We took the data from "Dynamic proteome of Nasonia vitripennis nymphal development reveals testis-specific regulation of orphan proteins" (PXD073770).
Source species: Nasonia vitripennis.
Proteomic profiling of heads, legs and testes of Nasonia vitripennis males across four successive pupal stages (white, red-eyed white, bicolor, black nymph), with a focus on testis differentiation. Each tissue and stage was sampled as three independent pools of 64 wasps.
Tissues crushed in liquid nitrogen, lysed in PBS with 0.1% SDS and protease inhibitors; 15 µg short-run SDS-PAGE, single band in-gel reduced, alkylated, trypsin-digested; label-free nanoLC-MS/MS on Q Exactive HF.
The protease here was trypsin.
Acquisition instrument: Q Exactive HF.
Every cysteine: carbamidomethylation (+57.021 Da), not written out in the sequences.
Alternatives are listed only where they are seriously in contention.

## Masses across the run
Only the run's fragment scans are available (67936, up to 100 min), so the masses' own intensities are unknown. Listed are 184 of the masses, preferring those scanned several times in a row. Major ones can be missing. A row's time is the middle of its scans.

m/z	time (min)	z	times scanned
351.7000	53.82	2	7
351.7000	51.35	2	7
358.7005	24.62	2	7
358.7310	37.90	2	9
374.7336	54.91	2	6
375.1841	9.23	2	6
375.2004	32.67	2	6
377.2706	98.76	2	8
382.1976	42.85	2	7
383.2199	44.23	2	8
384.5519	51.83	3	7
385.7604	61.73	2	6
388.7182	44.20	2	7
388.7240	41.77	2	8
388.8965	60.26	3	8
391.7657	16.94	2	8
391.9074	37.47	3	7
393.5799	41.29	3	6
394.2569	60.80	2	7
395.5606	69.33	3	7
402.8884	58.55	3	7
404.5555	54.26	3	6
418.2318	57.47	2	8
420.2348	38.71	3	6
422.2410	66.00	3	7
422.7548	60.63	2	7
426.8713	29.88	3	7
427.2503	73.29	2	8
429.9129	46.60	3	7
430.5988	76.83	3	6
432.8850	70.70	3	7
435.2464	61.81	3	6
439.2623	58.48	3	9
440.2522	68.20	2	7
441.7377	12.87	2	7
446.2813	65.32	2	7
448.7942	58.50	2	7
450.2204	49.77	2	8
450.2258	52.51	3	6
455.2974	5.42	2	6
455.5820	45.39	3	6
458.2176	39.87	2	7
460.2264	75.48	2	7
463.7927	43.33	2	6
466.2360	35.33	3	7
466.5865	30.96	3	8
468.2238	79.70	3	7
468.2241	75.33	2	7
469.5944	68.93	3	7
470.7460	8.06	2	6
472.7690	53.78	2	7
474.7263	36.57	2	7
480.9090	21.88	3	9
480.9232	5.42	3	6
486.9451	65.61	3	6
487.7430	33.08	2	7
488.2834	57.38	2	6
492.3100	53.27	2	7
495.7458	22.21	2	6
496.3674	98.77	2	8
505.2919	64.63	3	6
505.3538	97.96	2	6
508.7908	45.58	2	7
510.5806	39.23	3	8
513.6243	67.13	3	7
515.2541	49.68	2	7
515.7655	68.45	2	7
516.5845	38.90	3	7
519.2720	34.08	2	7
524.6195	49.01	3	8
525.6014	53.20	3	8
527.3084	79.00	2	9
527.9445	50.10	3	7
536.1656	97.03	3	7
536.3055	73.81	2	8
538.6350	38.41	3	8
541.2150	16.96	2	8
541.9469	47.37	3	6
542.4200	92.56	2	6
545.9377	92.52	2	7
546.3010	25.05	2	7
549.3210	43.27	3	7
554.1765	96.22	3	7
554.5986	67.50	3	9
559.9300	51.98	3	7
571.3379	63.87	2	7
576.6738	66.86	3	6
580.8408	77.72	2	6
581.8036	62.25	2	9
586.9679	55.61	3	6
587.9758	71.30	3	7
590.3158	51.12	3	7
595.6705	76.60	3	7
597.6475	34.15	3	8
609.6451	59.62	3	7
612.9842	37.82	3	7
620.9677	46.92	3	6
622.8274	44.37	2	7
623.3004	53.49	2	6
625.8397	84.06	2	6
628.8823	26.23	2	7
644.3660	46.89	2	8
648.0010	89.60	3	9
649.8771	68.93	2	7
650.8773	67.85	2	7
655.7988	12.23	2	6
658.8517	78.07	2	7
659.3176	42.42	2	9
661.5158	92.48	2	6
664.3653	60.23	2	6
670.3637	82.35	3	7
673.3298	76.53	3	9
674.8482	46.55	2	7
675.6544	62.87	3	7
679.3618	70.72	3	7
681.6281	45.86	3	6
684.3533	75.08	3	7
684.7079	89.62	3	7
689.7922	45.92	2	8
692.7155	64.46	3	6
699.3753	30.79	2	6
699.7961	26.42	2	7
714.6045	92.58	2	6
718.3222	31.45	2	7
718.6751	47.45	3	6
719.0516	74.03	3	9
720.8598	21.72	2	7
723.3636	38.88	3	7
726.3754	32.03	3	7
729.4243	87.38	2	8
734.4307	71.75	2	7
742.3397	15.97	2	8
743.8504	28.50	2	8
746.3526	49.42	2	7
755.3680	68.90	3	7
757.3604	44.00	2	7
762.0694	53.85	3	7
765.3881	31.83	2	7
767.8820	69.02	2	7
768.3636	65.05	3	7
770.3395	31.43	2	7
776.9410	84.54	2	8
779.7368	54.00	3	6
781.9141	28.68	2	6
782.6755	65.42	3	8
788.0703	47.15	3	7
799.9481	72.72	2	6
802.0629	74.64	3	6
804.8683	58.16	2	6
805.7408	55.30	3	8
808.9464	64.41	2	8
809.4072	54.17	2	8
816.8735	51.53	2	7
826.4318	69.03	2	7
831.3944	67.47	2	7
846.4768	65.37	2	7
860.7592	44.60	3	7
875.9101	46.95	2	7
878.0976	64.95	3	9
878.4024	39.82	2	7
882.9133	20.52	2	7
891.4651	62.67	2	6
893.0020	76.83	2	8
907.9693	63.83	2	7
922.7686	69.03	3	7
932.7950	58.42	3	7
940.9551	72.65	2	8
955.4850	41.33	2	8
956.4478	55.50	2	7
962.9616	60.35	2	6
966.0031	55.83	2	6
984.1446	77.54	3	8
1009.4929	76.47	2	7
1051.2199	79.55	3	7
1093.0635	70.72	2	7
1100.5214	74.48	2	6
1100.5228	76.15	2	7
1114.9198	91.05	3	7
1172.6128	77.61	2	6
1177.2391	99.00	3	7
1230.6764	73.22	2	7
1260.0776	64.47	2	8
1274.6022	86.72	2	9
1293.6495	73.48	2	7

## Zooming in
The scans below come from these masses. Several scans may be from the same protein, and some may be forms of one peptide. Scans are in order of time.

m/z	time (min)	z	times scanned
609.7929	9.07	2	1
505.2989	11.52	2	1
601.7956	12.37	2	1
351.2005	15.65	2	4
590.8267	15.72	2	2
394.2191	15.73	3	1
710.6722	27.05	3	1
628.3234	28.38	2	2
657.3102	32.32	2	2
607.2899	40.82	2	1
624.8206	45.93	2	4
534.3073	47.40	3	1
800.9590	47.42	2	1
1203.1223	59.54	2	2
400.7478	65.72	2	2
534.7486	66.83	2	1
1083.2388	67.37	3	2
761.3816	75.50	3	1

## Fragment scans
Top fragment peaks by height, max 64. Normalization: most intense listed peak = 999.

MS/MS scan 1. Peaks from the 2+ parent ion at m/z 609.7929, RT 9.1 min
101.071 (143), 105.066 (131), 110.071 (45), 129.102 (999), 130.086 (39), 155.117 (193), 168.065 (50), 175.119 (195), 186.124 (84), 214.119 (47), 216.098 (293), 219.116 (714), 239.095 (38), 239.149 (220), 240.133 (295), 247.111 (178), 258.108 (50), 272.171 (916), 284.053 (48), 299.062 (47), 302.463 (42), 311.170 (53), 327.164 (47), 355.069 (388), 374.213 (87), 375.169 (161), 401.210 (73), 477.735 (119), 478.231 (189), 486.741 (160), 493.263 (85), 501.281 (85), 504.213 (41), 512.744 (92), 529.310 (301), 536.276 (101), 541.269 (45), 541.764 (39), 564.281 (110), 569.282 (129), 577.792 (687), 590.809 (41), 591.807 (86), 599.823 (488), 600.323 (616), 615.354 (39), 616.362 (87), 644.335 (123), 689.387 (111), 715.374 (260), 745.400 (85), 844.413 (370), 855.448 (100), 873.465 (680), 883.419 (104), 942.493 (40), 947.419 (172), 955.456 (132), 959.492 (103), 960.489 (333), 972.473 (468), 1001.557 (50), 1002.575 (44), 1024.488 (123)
Explained peaks: 175.119 is y1, 272.171 is y2, 401.210 is y3, 529.310 is y4, 644.335 is y5, 715.374 is y6, 844.413 is y7, 972.473 is y8, 486.741 is y8^2+, 536.276 is y9^2+, 247.111 is b2, 375.169 is b3, 504.213 is b4, 947.419 is b8, 955.456 is y8-NH3, 477.735 is y8-H2O^2+, 478.231 is y8-NH3^2+, 311.170 is b3-CH4SO, 883.419 is b8-CH4SO, 219.116 is a2, 577.792 is p-CH4SO^2+, 101.071 is imm. Q
Possible peptides:
* M[Oxidation]VQEADKEPR (very strong, 99%)
Looks chimeric with: SQKPSPVTGTSK [z=2] - 216.098 is b2, 493.263 is y5, 689.387 is y7, 873.465 is y9, 1001.557 is y10

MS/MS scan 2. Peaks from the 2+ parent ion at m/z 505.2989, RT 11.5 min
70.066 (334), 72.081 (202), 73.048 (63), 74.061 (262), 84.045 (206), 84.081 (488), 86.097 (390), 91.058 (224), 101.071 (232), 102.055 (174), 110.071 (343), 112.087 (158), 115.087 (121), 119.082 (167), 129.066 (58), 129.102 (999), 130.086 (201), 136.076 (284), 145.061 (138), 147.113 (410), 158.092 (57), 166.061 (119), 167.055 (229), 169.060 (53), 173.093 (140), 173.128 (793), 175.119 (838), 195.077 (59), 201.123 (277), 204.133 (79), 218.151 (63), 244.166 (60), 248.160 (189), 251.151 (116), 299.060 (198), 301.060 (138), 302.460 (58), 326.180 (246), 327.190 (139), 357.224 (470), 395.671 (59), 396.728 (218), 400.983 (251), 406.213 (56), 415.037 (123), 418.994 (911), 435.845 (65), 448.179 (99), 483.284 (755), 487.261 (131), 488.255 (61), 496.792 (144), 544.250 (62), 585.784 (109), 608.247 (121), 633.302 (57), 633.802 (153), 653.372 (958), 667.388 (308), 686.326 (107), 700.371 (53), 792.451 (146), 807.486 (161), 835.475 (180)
Explained peaks: 175.119 is y1, 653.372 is y7, 327.190 is y7^2+, 201.123 is b2, 357.224 is b3, 667.388 is b7, 835.475 is b9, 158.092 is y1-NH3, 326.180 is y3-NH3, 792.451 is y8-NH3, 396.728 is y8-NH3^2+, 74.061 is a1, 173.128 is a2, 807.486 is a9, 70.066 is imm. P, 72.081 is imm. V, 112.087 is imm. R-NH3
Possible peptides:
* TVRPAAAPAR (strong, 90%)

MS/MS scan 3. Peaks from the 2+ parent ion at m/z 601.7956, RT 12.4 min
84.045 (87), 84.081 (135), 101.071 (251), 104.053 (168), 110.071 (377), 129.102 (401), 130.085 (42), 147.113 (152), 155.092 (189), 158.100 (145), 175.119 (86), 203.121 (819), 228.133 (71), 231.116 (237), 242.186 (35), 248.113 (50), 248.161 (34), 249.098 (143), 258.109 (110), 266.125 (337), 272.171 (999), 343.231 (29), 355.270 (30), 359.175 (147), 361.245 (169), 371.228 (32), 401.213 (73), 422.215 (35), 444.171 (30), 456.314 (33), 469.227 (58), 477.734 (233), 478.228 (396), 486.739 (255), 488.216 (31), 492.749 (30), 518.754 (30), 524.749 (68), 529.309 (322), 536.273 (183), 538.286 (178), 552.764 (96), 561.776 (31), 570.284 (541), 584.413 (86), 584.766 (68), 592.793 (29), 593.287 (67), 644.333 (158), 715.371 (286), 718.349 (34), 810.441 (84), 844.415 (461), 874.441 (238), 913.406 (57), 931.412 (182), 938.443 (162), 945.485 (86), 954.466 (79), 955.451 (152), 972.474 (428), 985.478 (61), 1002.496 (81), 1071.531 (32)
Compared with scan 1, the neutral mass is about 15.99 Da lighter. Recurring here: scan 1's y3, y4, y5, y6, y7, y8, y8^2+ and y9^2+. Moved by the same mass: scan 1's b2 to 231.116, b3 to 359.175, b4 to 488.216, b8 to 931.412.
Explained peaks: 175.119 is y1, 272.171 is y2, 401.213 is y3, 529.309 is y4, 644.333 is y5, 715.371 is y6, 844.415 is y7, 972.474 is y8, 486.739 is y8^2+, 536.273 is y9^2+, 231.116 is b2, 359.175 is b3, 488.216 is b4, 931.412 is b8, 954.466 is y8-H2O, 955.451 is y8-NH3, 477.734 is y8-H2O^2+, 478.228 is y8-NH3^2+, 913.406 is b8-H2O, 203.121 is a2, 592.793 is p-H2O^2+, 228.133 is VQ internal, 258.109 is QE internal, 444.171 is QEAD internal, 84.045 is imm. E-H2O, 84.081 is imm. K-NH3, 101.071 is imm. Q, 104.053 is imm. M
Possible peptides:
* MVQEADKEPR (very strong, 99%)

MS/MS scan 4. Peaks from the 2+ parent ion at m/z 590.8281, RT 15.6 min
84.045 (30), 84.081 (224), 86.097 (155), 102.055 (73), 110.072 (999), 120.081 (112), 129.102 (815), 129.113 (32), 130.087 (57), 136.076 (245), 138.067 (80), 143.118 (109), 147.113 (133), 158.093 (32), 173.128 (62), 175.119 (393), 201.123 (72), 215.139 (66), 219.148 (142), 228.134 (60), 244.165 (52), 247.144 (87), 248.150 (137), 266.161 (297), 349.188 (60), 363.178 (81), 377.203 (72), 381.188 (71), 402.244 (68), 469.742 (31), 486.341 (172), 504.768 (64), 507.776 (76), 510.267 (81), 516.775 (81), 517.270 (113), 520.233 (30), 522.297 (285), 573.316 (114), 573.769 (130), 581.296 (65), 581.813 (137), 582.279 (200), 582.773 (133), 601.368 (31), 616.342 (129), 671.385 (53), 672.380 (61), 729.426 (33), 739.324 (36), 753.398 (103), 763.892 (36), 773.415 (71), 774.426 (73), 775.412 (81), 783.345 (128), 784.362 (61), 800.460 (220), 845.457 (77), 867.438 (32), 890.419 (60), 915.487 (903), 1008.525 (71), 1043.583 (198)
Explained peaks: 175.119 is y1, 486.341 is y4, 601.368 is y5, 729.426 is y6, 800.460 is y7, 915.487 is y8, 1043.583 is y9, 522.297 is y9^2+, 266.161 is b2, 381.188 is b3, 158.093 is y1-NH3, 248.150 is b2-H2O, 363.178 is b3-H2O, 84.045 is imm. Q-NH3, 84.081 is imm. K-NH3, 86.097 is imm. L/I, 110.072 is imm. H, 129.113 is imm. R
Possible peptides:
* HKDAQDVIVR (very strong, 99%)
Looks chimeric with: ENANHVDLNR [z=2] - 402.244 is y3, 517.270 is y4, 616.342 is y5, 753.398 is y6, 867.438 is y7

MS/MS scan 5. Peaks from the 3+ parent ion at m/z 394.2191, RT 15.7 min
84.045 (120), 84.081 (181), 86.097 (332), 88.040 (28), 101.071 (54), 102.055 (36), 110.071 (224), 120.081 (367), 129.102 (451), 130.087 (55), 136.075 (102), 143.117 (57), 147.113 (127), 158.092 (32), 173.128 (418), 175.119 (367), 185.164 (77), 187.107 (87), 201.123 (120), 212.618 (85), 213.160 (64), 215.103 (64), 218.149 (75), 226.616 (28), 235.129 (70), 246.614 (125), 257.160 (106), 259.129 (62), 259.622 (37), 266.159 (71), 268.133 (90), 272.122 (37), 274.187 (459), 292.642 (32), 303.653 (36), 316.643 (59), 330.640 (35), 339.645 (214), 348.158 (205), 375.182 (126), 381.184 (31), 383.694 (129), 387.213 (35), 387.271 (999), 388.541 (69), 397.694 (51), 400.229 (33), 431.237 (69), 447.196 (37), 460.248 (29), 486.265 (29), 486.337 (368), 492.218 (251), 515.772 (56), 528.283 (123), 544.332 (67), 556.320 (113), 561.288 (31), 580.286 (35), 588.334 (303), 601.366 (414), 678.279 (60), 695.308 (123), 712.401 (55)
Same neutral mass as scan 4, at another charge and at about the same time. Shared peaks include that scan's b2, b3, y1, y4 and y5.
Explained peaks: 175.119 is y1, 274.187 is y2, 387.271 is y3, 486.337 is y4, 601.366 is y5, 266.159 is b2, 381.184 is b3, 226.616 is b4^2+, 580.286 is b5, 695.308 is b6, 348.158 is b6^2+, 397.694 is b7^2+, 158.092 is y1-NH3, 257.160 is y2-NH3, 712.401 is y6-NH3, 678.279 is b6-NH3, 339.645 is b6-NH3^2+, 388.541 is p-NH3^3+, 185.164 is VI-CO internal, 187.107 is DV-CO internal, 213.160 is VI internal, 215.103 is DV internal, 84.045 is imm. Q-NH3, 84.081 is imm. K-NH3, 86.097 is imm. L/I, 88.040 is imm. D, 101.071 is imm. Q, 110.071 is imm. H
Possible peptides:
* HKDAQDVIVR (very strong, 98%)

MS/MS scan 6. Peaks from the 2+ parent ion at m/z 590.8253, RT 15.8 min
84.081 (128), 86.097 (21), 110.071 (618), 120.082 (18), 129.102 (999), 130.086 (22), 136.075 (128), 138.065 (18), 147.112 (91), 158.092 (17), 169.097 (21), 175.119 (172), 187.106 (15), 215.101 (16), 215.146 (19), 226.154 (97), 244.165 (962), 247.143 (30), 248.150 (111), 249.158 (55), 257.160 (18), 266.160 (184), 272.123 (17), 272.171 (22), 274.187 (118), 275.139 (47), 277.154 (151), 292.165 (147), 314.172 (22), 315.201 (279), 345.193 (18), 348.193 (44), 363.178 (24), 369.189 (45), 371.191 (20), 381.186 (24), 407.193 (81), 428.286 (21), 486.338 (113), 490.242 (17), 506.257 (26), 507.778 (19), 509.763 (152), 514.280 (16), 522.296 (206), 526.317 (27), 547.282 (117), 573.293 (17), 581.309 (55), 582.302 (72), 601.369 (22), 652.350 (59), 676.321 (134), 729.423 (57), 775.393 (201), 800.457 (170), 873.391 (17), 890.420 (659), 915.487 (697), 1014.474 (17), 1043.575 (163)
The same neutral mass as scan 5, at another charge and at about the same time. Recurring here: that scan's b2, b3, y1, y2, y4 and y5.
Explained peaks: 175.119 is y1, 274.187 is y2, 486.338 is y4, 601.369 is y5, 729.423 is y6, 800.457 is y7, 915.487 is y8, 1043.575 is y9, 522.296 is y9^2+, 266.160 is b2, 381.186 is b3, 158.092 is y1-NH3, 257.160 is y2-NH3, 248.150 is b2-H2O, 363.178 is b3-H2O, 187.106 is DV-CO internal, 215.101 is DV internal, 84.081 is imm. K-NH3, 86.097 is imm. L/I, 110.071 is imm. H
Possible peptides:
* HKDAQDVIVR (very strong, 99%)
Looks chimeric with: YKDVESGEVR [z=2] - 292.165 is b2, 407.193 is b3, 506.257 is b4, 547.282 is y5, 676.321 is y6, 775.393 is y7, 890.420 is y8

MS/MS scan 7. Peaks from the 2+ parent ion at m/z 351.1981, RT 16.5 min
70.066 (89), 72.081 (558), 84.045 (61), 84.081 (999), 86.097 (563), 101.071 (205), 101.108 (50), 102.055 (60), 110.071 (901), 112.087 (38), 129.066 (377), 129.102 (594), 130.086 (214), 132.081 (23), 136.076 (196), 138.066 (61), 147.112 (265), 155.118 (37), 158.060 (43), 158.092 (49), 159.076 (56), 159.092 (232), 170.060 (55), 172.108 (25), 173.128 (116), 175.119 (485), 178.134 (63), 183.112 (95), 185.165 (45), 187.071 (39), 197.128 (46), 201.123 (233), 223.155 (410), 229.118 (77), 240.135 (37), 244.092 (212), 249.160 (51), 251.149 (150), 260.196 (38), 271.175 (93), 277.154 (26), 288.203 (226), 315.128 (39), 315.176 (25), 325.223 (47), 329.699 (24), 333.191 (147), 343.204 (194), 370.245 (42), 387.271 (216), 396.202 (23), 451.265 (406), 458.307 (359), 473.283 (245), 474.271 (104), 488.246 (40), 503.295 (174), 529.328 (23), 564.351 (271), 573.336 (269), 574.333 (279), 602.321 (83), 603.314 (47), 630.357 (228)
Explained peaks: 175.119 is y1, 288.203 is y2, 387.271 is y3, 458.307 is y4, 573.336 is y5, 630.357 is y6, 129.066 is b2, 244.092 is b3, 315.128 is b4, 158.092 is y1-NH3, 271.175 is y2-NH3, 370.245 is y3-NH3, 101.071 is a2, 72.081 is imm. V, 86.097 is imm. L/I, 112.087 is imm. R-NH3
Possible peptides:
* AGDAVIR (strong, 90%)

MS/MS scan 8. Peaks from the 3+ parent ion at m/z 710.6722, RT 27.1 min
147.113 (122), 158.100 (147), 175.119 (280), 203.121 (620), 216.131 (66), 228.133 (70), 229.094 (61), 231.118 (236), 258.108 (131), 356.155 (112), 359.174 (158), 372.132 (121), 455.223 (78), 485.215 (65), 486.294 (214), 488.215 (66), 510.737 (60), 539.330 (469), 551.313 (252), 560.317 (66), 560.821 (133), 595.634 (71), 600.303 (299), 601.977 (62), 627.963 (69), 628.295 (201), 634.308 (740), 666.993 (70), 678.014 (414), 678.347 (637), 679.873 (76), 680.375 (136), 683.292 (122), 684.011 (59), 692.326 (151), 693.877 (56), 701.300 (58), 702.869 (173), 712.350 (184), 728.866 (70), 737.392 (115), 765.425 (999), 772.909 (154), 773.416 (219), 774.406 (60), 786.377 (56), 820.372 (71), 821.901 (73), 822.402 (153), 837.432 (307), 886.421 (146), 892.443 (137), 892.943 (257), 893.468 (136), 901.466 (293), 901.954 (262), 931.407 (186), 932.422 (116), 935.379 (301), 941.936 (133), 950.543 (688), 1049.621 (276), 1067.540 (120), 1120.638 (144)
Against scan 3, this peptide measures about 927.42 Da heavier. Shared peaks include that scan's b2, b3, b4, b8 and y1.
Explained peaks: 175.119 is y1, 539.330 is y5, 765.425 is y7, 600.303 is y10^2+, 728.866 is y12^2+, 786.377 is y13^2+, 821.901 is y14^2+, 886.421 is y15^2+, 666.993 is y17^3+, 231.118 is b2, 359.174 is b3, 488.215 is b4, 931.407 is b8, 683.292 is b11^2+, 551.313 is y10-H3PO4^2+, 679.873 is y12-H3PO4^2+, 737.392 is y13-H3PO4^2+, 772.909 is y14-H3PO4^2+, 837.432 is y15-H3PO4^2+, 901.466 is y16-H3PO4^2+, 941.936 is y16-NH3^2+, 634.308 is b11-H3PO4^2+, 203.121 is a2, 678.014 is p-H3PO4^3+, 228.133 is VQ internal, 258.108 is QE internal, 678.347 is p-H3PO4^3+ isotope, 773.416 is y14-H3PO4^2+ isotope
Possible peptides:
* MVQEADKEPRT[Phospho]PEPVPAR (very strong, 99%)

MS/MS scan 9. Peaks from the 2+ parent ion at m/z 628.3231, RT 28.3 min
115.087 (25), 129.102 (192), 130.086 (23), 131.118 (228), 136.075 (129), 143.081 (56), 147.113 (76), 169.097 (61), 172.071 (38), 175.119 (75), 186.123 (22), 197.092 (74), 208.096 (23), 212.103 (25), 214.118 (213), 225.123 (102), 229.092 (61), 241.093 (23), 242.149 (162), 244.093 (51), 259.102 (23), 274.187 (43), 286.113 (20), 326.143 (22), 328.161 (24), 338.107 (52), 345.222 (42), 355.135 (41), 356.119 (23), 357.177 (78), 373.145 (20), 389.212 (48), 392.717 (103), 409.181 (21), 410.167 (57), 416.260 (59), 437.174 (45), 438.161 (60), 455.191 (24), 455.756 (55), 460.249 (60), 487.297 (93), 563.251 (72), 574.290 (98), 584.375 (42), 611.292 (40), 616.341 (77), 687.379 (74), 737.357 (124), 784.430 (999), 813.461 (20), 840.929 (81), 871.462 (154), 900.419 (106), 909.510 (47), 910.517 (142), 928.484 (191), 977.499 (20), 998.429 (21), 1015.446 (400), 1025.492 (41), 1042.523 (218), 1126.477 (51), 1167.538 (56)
Explained peaks: 175.119 is y1, 345.222 is y3, 416.260 is y4, 487.297 is y5, 616.341 is y6, 687.379 is y7, 784.430 is y8, 392.717 is y8^2+, 871.462 is y9, 928.484 is y10, 1042.523 is y11, 214.118 is b2, 328.161 is b3, 1025.492 is y11-NH3, 197.092 is b2-NH3, 455.191 is b5-NH3, 186.123 is a2, 115.087 is AA-CO internal, 143.081 is AA internal, 169.097 is PA internal, 172.071 is NG internal, 229.092 is NN internal, 241.093 is NGS-H2O internal, 259.102 is NGS internal, 286.113 is NNG internal, 373.145 is NNGS internal
Possible peptides:
* VNNGSPAEAAGLR (very strong, 99%)
Looks chimeric with: LQDYYNANGAK [z=2] - 147.113 is y1, 242.149 is b2, 357.177 is b3, 389.212 is y4, 460.249 is y5, 574.290 is y6, 737.357 is y7, 900.419 is y8, 1015.446 is y9

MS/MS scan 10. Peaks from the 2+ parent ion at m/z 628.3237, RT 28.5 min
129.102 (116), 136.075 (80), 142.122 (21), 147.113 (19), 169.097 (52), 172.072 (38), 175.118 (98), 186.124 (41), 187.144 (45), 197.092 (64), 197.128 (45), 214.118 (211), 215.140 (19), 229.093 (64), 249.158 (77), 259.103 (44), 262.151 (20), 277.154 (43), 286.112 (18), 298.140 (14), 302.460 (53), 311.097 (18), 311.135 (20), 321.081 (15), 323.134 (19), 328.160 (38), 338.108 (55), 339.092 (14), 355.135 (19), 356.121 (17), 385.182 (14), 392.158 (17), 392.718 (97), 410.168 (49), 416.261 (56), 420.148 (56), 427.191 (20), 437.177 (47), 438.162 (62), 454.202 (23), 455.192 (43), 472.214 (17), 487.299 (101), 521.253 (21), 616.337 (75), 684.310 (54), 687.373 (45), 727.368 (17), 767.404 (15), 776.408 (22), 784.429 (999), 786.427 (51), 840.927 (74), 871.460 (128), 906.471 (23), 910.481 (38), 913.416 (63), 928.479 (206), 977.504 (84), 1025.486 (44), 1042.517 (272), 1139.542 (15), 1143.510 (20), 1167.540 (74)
Same precursor as scan 9 and at about the same time. Shared peaks include scan 9's y5, y6, y7, y8, y8^2+, y9, y10 and y11.
Explained peaks: 175.118 is y1, 416.261 is y4, 487.299 is y5, 616.337 is y6, 687.373 is y7, 784.429 is y8, 392.718 is y8^2+, 871.460 is y9, 928.479 is y10, 1042.517 is y11, 214.118 is b2, 328.160 is b3, 385.182 is b4, 472.214 is b5, 767.404 is y8-NH3, 910.481 is y10-H2O, 1025.486 is y11-NH3, 1139.542 is y12-NH3, 197.092 is b2-NH3, 311.135 is b3-NH3, 454.202 is b5-H2O, 455.192 is b5-NH3, 186.124 is a2, 169.097 is PA internal, 172.072 is NG internal, 229.093 is NN internal, 259.103 is NGS internal, 286.112 is NNG internal, 298.140 is PAE internal
Possible peptides:
* VNNGSPAEAAGLR (very strong, 99%)

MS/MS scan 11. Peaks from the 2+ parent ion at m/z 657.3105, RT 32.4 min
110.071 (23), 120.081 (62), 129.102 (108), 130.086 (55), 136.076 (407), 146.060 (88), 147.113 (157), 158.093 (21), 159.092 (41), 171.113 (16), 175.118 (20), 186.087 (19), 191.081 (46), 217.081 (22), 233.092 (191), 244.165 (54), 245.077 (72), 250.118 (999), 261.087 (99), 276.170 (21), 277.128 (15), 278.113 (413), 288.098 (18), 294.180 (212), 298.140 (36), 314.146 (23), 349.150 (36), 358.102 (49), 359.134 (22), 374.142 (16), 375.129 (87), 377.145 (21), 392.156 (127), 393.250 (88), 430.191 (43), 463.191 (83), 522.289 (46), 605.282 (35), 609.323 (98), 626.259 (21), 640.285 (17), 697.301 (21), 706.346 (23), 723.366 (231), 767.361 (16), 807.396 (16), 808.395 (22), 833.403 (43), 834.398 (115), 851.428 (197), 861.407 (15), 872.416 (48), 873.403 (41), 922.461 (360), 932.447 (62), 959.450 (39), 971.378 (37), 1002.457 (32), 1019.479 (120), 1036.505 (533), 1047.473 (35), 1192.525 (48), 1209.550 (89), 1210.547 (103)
Explained peaks: 147.113 is y1, 294.180 is y2, 393.250 is y3, 522.289 is y4, 609.323 is y5, 723.366 is y6, 851.428 is y7, 922.461 is y8, 1036.505 is y9, 278.113 is b2, 392.156 is b3, 463.191 is b4, 129.102 is y1-H2O, 130.086 is y1-NH3, 276.170 is y2-H2O, 706.346 is y6-NH3, 834.398 is y7-NH3, 1019.479 is y9-NH3, 261.087 is b2-NH3, 374.142 is b3-H2O, 375.129 is b3-NH3, 250.118 is a2, 158.093 is NA-CO internal, 186.087 is NA internal, 217.081 is SE internal, 314.146 is NAQ internal, 349.150 is YNA internal, 430.191 is NSEV internal, 120.081 is imm. F, 136.076 is imm. Y
Possible peptides:
* NYNAQNSEVFK (very strong, 99%)

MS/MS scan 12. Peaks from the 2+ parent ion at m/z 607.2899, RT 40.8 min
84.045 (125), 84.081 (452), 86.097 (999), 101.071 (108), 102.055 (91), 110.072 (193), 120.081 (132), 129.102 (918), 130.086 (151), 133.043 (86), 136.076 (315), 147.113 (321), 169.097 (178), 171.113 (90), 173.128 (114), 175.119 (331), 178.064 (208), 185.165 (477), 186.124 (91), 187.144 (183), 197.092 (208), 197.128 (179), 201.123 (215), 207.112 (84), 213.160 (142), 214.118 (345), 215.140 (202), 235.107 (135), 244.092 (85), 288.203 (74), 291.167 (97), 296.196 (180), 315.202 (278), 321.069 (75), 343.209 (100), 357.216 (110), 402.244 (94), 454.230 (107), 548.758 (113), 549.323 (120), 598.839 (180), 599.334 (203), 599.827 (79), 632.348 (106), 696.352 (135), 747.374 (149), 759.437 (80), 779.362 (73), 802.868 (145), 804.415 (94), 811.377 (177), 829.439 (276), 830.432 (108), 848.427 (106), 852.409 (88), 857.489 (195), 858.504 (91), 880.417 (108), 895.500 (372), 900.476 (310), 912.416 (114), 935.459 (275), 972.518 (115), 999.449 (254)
Explained peaks: 175.119 is y1, 288.203 is y2, 402.244 is y3, 549.323 is y4, 696.352 is y5, 811.377 is y6, 912.416 is y7, 999.449 is y8, 214.118 is b2, 632.348 is y5-CH4SO, 747.374 is y6-CH4SO, 848.427 is y7-CH4SO, 935.459 is y8-CH4SO, 197.092 is b2-NH3, 186.124 is a2, 86.097 is imm. L/I, 120.081 is imm. F
Possible peptides:
* VNSTDM[Oxidation]FNLR with an M+1 precursor (very strong, 99%)

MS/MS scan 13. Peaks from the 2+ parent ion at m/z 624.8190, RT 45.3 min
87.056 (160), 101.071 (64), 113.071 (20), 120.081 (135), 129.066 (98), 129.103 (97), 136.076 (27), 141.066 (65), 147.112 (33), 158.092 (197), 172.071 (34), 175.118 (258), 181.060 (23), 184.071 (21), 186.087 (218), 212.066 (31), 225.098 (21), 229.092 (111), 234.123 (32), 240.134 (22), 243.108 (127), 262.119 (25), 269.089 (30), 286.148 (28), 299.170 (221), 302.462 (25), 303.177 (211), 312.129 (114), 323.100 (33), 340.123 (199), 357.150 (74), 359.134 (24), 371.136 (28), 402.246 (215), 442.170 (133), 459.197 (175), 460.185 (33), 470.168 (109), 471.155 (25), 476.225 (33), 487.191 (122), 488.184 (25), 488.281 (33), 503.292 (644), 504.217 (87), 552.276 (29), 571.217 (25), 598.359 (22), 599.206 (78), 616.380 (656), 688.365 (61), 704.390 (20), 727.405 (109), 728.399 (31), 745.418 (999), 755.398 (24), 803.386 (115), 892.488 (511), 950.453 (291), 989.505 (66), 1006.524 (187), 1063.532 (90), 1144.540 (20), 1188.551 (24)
Explained peaks: 175.118 is y1, 303.177 is y2, 402.246 is y3, 503.292 is y4, 616.380 is y5, 745.418 is y6, 892.488 is y7, 1006.524 is y8, 129.066 is b2, 243.108 is b3, 357.150 is b4, 504.217 is b5, 158.092 is y1-NH3, 286.148 is y2-NH3, 598.359 is y5-H2O, 727.405 is y6-H2O, 728.399 is y6-NH3, 989.505 is y8-NH3, 552.276 is y9-NH3^2+, 225.098 is b3-H2O, 340.123 is b4-NH3, 487.191 is b5-NH3, 101.071 is a2, 476.225 is a5, 172.071 is GN internal, 229.092 is NN internal, 234.123 is NF-CO internal, 262.119 is NF internal, 87.056 is imm. N, 120.081 is imm. F
Possible peptides:
* AGNNFELTVQR (very strong, 99%)

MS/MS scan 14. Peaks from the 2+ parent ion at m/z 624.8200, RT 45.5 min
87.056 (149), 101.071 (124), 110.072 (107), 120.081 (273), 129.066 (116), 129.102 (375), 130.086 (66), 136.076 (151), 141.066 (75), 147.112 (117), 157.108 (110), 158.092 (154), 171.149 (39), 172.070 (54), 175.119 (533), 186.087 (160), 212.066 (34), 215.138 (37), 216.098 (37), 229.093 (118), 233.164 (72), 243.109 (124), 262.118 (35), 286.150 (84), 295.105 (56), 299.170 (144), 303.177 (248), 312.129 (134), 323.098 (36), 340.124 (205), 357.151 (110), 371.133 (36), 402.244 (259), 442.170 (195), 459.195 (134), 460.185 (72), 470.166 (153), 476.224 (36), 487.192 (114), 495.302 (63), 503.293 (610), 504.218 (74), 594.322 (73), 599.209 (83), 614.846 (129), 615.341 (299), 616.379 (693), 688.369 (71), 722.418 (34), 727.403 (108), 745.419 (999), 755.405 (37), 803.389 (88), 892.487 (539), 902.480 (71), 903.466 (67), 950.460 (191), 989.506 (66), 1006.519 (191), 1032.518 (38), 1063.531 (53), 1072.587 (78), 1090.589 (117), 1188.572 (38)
Same precursor as scan 13 and at about the same time. Recurring here: that scan's b5, y1, y2, y3, y4, y5, y6 and y7.
Explained peaks: 175.119 is y1, 303.177 is y2, 402.244 is y3, 503.293 is y4, 616.379 is y5, 745.419 is y6, 892.487 is y7, 129.066 is b2, 243.109 is b3, 357.151 is b4, 504.218 is b5, 157.108 is y1-H2O, 158.092 is y1-NH3, 286.150 is y2-NH3, 727.403 is y6-H2O, 989.506 is y8-NH3, 340.124 is b4-NH3, 487.192 is b5-NH3, 101.071 is a2, 476.224 is a5, 172.070 is GN internal, 215.138 is LT internal, 229.093 is NN internal, 262.118 is NF internal, 87.056 is imm. N, 120.081 is imm. F
Possible peptides:
* AGNNFELTVQR (very strong, 99%)

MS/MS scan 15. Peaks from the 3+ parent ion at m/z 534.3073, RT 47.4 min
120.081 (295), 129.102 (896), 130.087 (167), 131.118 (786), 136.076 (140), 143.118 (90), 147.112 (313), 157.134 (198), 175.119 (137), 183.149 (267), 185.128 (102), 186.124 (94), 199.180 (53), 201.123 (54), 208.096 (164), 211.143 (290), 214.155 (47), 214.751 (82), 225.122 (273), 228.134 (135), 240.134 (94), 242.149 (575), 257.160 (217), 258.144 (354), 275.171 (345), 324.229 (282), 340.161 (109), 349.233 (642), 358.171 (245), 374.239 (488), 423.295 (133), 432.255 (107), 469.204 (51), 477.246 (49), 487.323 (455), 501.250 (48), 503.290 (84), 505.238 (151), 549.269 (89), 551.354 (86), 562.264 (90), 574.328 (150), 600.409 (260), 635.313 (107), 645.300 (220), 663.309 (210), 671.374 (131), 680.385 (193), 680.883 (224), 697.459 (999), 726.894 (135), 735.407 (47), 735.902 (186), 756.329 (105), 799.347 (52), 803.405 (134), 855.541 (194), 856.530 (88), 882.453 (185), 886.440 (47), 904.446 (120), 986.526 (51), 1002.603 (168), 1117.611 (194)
Explained peaks: 147.112 is y1, 275.171 is y2, 374.239 is y3, 487.323 is y4, 600.409 is y5, 697.459 is y6, 349.233 is y6^2+, 855.541 is y8, 1002.603 is y9, 1117.611 is y10, 680.385 is y13^2+, 242.149 is b2, 803.405 is b8, 904.446 is b9, 501.250 is b10^2+, 129.102 is y1-H2O, 130.087 is y1-NH3, 257.160 is y2-H2O, 258.144 is y2-NH3, 671.374 is y13-H2O^2+, 735.407 is y14-H2O^2+, 735.902 is y14-NH3^2+, 225.122 is b2-NH3, 886.440 is b9-H2O, 214.155 is a2, 183.149 is PL-CO internal, 186.124 is GK internal, 211.143 is PL internal, 228.134 is VQ internal, 324.229 is PLI internal, 358.171 is GGKD internal, 423.295 is PLIV internal, 551.354 is PLIVQ internal, 120.081 is imm. F, 680.883 is y13^2+ isotope
Possible peptides:
* LQGGKDFGTPLIVQK (very strong, 99%)
Looks chimeric with: AEKPDEEILAAGISR [z=3] - 175.119 is y1, 432.255 is y4, 503.290 is y5, 574.328 is y6, 799.347 is b7

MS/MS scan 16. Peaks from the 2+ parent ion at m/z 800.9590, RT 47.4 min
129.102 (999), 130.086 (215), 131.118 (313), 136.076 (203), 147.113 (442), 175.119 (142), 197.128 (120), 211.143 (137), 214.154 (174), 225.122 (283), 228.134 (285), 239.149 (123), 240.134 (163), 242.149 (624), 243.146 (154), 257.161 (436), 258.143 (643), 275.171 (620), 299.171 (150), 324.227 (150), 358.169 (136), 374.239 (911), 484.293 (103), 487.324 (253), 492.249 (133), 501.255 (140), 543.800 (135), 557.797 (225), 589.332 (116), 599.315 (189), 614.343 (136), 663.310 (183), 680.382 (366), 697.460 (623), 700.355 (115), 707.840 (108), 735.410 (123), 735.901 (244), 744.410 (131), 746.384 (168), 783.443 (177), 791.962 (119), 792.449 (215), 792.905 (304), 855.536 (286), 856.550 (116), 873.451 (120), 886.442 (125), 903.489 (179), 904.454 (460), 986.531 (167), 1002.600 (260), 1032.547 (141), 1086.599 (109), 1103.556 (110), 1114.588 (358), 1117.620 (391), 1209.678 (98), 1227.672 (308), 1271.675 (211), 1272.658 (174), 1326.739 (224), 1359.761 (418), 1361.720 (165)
The same neutral mass as scan 15, in a different charge state and at about the same time. Shared peaks include scan 15's y2, y3, y4, y6, y8, y9, y10 and y13^2+.
Explained peaks: 147.113 is y1, 275.171 is y2, 374.239 is y3, 487.324 is y4, 697.460 is y6, 855.536 is y8, 1002.600 is y9, 1117.620 is y10, 1359.761 is y13, 680.382 is y13^2+, 744.410 is y14^2+, 242.149 is b2, 299.171 is b3, 484.293 is b5, 599.315 is b6, 746.384 is b7, 904.454 is b9, 501.255 is b10^2+, 1114.588 is b11, 557.797 is b11^2+, 1227.672 is b12, 614.343 is b12^2+, 1326.739 is b13, 129.102 is y1-H2O, 130.086 is y1-NH3, 257.161 is y2-H2O, 258.143 is y2-NH3, 735.410 is y14-H2O^2+, 735.901 is y14-NH3^2+, 225.122 is b2-NH3, 886.442 is b9-H2O, 492.249 is b10-H2O^2+, 214.154 is a2, 1086.599 is a11, 792.449 is p-NH3^2+, 211.143 is PL internal, 228.134 is VQ internal, 243.146 is GGK internal, 324.227 is PLI internal, 358.169 is GGKD internal
Possible peptides:
* LQGGKDFGTPLIVQK (very strong, 99%)

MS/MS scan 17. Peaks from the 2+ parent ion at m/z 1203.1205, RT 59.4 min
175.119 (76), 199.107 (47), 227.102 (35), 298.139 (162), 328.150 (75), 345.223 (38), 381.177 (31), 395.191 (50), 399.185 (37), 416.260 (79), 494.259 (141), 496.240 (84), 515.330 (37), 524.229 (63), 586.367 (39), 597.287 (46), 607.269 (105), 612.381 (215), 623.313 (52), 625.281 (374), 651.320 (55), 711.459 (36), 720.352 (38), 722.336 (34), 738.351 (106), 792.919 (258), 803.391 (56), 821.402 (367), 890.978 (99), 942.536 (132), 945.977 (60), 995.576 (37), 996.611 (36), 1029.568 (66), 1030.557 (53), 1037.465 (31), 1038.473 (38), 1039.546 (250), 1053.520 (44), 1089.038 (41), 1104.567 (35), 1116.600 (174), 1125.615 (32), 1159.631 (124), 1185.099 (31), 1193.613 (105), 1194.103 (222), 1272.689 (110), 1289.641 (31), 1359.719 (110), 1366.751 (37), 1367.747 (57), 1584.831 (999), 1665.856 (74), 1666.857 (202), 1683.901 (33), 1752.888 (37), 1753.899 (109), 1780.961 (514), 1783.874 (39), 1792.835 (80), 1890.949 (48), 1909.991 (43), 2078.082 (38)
Explained peaks: 175.119 is y1, 345.223 is y3, 416.260 is y4, 515.330 is y5, 586.367 is y6, 942.536 is y10, 1029.568 is y11, 1116.600 is y12, 1272.689 is y14, 1359.719 is y15, 1584.831 is y17, 792.919 is y17^2+, 1683.901 is y18, 1780.961 is y19, 890.978 is y19^2+, 1909.991 is y20, 2078.082 is y22, 1039.546 is y22^2+, 199.107 is b2, 328.150 is b3, 496.240 is b5, 625.281 is b6, 722.336 is b7, 821.402 is b8, 1289.641 is b13, 607.269 is b6-H2O, 803.391 is b8-H2O, 597.287 is a6, 1194.103 is p-H2O^2+, 227.102 is PE internal, 298.139 is EPA internal, 395.191 is PEPA internal, 494.259 is PAEPV internal
Possible peptides:
* TPEPAEPVPQSGVSSPTSAAVAGLR (very strong, 99%)

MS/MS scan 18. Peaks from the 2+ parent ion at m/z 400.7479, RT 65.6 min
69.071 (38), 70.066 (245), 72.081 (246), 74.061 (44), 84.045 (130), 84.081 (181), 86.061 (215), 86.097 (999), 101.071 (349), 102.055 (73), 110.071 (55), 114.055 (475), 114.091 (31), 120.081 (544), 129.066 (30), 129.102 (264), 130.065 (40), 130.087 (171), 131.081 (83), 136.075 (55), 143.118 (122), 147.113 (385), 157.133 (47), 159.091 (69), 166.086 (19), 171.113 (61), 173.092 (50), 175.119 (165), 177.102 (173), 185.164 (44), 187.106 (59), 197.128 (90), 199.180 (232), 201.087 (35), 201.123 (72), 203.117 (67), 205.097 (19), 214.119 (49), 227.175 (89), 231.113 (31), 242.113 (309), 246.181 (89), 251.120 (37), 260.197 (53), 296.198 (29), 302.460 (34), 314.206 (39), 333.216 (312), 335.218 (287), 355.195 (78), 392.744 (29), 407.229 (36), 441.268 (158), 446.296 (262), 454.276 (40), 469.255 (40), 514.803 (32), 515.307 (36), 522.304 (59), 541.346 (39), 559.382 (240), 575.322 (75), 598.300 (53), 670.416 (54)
Explained peaks: 147.113 is y1, 246.181 is y2, 333.216 is y3, 446.296 is y4, 559.382 is y5, 114.055 is b1, 242.113 is b2, 355.195 is b3, 129.102 is y1-H2O, 130.087 is y1-NH3, 670.416 is y6-NH3, 335.218 is y6-H2O^2+, 86.061 is a1, 214.119 is a2, 187.106 is SV internal, 199.180 is LI-CO internal, 201.123 is IS internal, 227.175 is LI internal, 296.198 is LIS-H2O internal, 314.206 is LIS internal, 72.081 is imm. V, 84.045 is imm. Q-NH3, 84.081 is imm. K-NH3, 86.097 is imm. L/I, 101.071 is imm. Q
Possible peptides:
* [Acetyl]-AQLISVK (very strong, 99%)

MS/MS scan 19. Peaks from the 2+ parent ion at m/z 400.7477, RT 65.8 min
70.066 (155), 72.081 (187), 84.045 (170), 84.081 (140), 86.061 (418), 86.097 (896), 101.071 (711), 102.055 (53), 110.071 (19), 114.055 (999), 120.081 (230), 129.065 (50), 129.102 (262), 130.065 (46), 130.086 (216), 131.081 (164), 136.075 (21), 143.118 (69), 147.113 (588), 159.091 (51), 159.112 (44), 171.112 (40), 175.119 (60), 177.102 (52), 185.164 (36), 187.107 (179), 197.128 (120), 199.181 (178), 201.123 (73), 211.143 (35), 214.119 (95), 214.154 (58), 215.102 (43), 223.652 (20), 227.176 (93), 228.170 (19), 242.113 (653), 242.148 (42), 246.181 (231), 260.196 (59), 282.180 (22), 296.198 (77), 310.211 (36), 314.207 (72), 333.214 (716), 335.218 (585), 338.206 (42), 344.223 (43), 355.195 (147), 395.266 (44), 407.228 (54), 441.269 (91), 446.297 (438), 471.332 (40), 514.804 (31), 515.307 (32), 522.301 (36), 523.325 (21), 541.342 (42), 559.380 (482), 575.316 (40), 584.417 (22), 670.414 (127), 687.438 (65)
Same precursor as scan 18 and at about the same time. The peaks in common include scan 18's b1, b2, b3, y1, y2, y3, y4 and y5.
Explained peaks: 147.113 is y1, 246.181 is y2, 333.214 is y3, 446.297 is y4, 223.652 is y4^2+, 559.380 is y5, 687.438 is y6, 344.223 is y6^2+, 114.055 is b1, 242.113 is b2, 355.195 is b3, 129.102 is y1-H2O, 130.086 is y1-NH3, 228.170 is y2-H2O, 670.414 is y6-NH3, 335.218 is y6-H2O^2+, 86.061 is a1, 214.119 is a2, 159.112 is SV-CO internal, 187.107 is SV internal, 199.181 is LI-CO internal, 201.123 is IS internal, 214.154 is QL-CO internal, 227.176 is LI internal, 242.148 is QL internal, 296.198 is LIS-H2O internal, 314.207 is LIS internal, 72.081 is imm. V, 84.045 is imm. Q-NH3, 84.081 is imm. K-NH3, 86.097 is imm. L/I, 101.071 is imm. Q
Possible peptides:
* [Acetyl]-AQLISVK (very strong, 99%)

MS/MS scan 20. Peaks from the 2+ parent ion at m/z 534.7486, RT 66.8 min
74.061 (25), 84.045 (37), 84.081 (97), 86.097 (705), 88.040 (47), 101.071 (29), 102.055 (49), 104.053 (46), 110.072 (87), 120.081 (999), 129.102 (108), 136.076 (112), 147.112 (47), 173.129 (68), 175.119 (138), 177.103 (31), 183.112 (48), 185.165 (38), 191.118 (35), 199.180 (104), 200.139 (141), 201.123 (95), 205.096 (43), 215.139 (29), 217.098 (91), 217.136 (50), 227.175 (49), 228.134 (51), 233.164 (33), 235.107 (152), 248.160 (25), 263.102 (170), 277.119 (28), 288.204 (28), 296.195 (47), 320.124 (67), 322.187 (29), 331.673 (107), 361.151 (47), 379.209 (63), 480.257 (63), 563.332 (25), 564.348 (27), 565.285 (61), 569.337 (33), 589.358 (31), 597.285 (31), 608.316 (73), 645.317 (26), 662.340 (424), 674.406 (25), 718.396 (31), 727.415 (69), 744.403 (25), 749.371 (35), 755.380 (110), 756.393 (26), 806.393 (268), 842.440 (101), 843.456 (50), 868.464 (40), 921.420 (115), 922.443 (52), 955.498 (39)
Explained peaks: 175.119 is y1, 322.187 is y2, 379.209 is y3, 565.285 is y4, 662.340 is y5, 331.673 is y5^2+, 749.371 is y6, 806.393 is y7, 921.420 is y8, 263.102 is b2, 320.124 is b3, 645.317 is y5-NH3, 235.107 is a2, 177.103 is GF-CO internal, 205.096 is GF internal, 88.040 is imm. D, 120.081 is imm. F
Possible peptides:
* FDGSPWGFR (very strong, 99%)

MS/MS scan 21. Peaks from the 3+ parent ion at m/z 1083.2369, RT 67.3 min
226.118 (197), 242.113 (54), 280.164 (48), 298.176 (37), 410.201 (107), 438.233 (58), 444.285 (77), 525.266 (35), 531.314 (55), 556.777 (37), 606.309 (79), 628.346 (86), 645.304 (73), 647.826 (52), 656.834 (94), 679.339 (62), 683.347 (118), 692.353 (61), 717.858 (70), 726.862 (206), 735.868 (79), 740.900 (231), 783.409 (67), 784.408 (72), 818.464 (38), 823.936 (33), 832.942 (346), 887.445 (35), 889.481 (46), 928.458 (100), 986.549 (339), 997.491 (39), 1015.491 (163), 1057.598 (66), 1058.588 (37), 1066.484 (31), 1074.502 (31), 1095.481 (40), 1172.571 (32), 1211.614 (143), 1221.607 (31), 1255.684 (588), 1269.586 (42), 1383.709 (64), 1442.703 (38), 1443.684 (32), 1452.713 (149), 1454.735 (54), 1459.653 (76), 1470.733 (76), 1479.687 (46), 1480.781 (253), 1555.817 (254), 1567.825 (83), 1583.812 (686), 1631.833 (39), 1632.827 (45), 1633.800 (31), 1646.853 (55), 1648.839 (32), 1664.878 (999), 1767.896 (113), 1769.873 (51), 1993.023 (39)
Explained peaks: 444.285 is y4, 531.314 is y5, 818.464 is y8, 986.549 is y10, 1255.684 is y13, 628.346 is y13^2+, 1480.781 is y15, 740.900 is y15^2+, 1567.825 is y16, 784.408 is y16^2+, 1664.878 is y17, 832.942 is y17^2+, 645.304 is b6, 928.458 is b9, 1015.491 is b10, 556.777 is b11^2+, 1211.614 is b12, 606.309 is b12^2+, 656.834 is b13^2+, 1383.709 is b14, 692.353 is b14^2+, 1470.733 is b15, 735.868 is b15^2+, 1583.812 is b16, 1767.896 is b18, 1993.023 is b20, 1646.853 is y17-H2O, 823.936 is y17-H2O^2+, 997.491 is b10-H2O, 647.826 is b13-H2O^2+, 683.347 is b14-H2O^2+, 1452.713 is b15-H2O, 726.862 is b15-H2O^2+, 783.409 is b16-H2O^2+, 1555.817 is a16, 226.118 is PQ internal, 280.164 is PVT-H2O internal, 298.176 is PVT internal, 410.201 is PSPQ internal, 438.233 is PTAPA internal, 525.266 is PTAPAS internal
Possible peptides:
* GGSTWRPSVSPVTASIPSPQPTAPASSISPVTK (very strong, 99%)

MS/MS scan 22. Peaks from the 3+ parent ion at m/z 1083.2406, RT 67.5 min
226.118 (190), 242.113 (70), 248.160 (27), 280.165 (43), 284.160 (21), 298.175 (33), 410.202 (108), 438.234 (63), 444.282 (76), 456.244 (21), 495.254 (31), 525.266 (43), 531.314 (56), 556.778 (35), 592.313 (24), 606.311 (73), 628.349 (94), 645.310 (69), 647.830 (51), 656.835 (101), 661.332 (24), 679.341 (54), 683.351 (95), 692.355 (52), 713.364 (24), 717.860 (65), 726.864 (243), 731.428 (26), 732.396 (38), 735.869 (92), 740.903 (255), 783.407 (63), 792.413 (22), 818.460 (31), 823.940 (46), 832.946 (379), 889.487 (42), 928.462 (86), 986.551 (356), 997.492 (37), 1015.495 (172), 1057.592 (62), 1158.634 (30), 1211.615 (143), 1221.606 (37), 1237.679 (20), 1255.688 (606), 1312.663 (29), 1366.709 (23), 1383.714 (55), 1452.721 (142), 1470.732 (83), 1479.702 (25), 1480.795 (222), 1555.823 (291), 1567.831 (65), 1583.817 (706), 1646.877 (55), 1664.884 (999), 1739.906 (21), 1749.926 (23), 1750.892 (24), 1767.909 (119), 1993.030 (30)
The same precursor as scan 21 and at about the same time. Recurring here: that scan's y10, y13, y13^2+, y15, y15^2+, y16, y17 and y17^2+.
Explained peaks: 248.160 is y2, 444.282 is y4, 531.314 is y5, 731.428 is y7, 818.460 is y8, 986.551 is y10, 1057.592 is y11, 1158.634 is y12, 1255.688 is y13, 628.349 is y13^2+, 1480.795 is y15, 740.903 is y15^2+, 1567.831 is y16, 1664.884 is y17, 832.946 is y17^2+, 645.310 is b6, 928.462 is b9, 1015.495 is b10, 556.778 is b11^2+, 1211.615 is b12, 606.311 is b12^2+, 1312.663 is b13, 656.835 is b13^2+, 692.355 is b14^2+, 1470.732 is b15, 735.869 is b15^2+, 1583.817 is b16, 792.413 is b16^2+, 1767.909 is b18, 1237.679 is y13-H2O, 1366.709 is y14-NH3, 732.396 is y15-NH3^2+, 1646.877 is y17-H2O, 823.940 is y17-H2O^2+, 997.492 is b10-H2O, 647.830 is b13-H2O^2+, 683.351 is b14-H2O^2+, 1452.721 is b15-H2O, 726.864 is b15-H2O^2+, 783.407 is b16-H2O^2+, 1555.823 is a16, 1739.906 is a18, 226.118 is PQ internal, 280.165 is PVT-H2O internal, 284.160 is PSV internal, 298.175 is PVT internal, 410.202 is PSPQ internal, 438.234 is PTAPA internal, 456.244 is PVTAS internal, 495.254 is PQPTA internal, 525.266 is PTAPAS internal, 592.313 is PQPTAP internal
Possible peptides:
* GGSTWRPSVSPVTASIPSPQPTAPASSISPVTK (very strong, 99%)

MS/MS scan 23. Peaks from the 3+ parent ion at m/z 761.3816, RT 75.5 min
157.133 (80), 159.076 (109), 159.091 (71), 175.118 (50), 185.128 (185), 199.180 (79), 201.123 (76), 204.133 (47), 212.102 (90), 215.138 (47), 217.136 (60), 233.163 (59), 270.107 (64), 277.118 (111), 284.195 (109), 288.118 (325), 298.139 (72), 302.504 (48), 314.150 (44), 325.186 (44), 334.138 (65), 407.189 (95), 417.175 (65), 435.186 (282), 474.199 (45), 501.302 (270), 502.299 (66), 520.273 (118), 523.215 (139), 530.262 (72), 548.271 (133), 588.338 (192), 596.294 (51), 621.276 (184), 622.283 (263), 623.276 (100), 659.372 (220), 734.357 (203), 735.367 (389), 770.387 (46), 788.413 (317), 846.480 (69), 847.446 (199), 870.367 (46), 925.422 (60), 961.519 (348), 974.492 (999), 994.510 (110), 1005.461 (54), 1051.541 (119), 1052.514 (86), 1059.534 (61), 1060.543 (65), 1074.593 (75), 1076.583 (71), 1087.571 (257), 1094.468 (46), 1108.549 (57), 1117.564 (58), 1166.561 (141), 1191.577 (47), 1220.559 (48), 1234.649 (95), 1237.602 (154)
Explained peaks: none
Possible peptides: no confident match

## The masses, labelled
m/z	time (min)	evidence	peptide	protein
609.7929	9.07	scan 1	M[Oxidation]VQEADKEPR	PDZ and LIM domain protein Zasp (A0A7M7QQL7)
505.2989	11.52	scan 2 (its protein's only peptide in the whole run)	TVRPAAAPAR	CHCH domain-containing protein (A0A7M7G6W7) (rests on one peptide)
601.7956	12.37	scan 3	MVQEADKEPR	PDZ and LIM domain protein Zasp (A0A7M7QQL7)
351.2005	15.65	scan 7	AGDAVIR	PDZ and LIM domain protein Zasp (A0A7M7QQL7)
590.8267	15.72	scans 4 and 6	HKDAQDVIVR	PDZ and LIM domain protein Zasp (A0A7M7QQL7)
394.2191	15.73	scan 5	HKDAQDVIVR	PDZ and LIM domain protein Zasp (A0A7M7QQL7)
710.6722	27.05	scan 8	MVQEADKEPRT[Phospho]PEPVPAR	a variant or close relative of PDZ and LIM domain protein Zasp (A0A7M7QQL7)
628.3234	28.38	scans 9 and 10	VNNGSPAEAAGLR	PDZ and LIM domain protein Zasp (A0A7M7QQL7)
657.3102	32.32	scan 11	NYNAQNSEVFK	PDZ and LIM domain protein Zasp (A0A7M7QQL7)
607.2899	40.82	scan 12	VNSTDM[Oxidation]FNLR with an M+1 precursor	PDZ and LIM domain protein Zasp (A0A7M7QQL7)
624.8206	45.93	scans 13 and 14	AGNNFELTVQR	PDZ and LIM domain protein Zasp (A0A7M7QQL7)
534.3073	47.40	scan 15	LQGGKDFGTPLIVQK	PDZ and LIM domain protein Zasp (A0A7M7QQL7)
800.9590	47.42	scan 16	LQGGKDFGTPLIVQK	PDZ and LIM domain protein Zasp (A0A7M7QQL7)
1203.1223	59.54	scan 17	TPEPAEPVPQSGVSSPTSAAVAGLR	PDZ and LIM domain protein Zasp (A0A7M7QQL7)
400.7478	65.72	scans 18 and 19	[Acetyl]-AQLISVK	PDZ and LIM domain protein Zasp (A0A7M7QQL7)
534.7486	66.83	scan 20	FDGSPWGFR	PDZ and LIM domain protein Zasp (A0A7M7QQL7)
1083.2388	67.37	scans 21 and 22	GGSTWRPSVSPVTASIPSPQPTAPASSISPVTK	PDZ and LIM domain protein Zasp (A0A7M7QQL7)
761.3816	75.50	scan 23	unassigned	-

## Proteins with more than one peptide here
- Scans 1, 3, 4, 5, 6, 7, 8, 9, 10, 11, 12, 13, 14, 15, 16, 17, 18, 19, 20, 21 and 22: 13 peptides of PDZ and LIM domain protein Zasp (A0A7M7QQL7) or of its close relatives.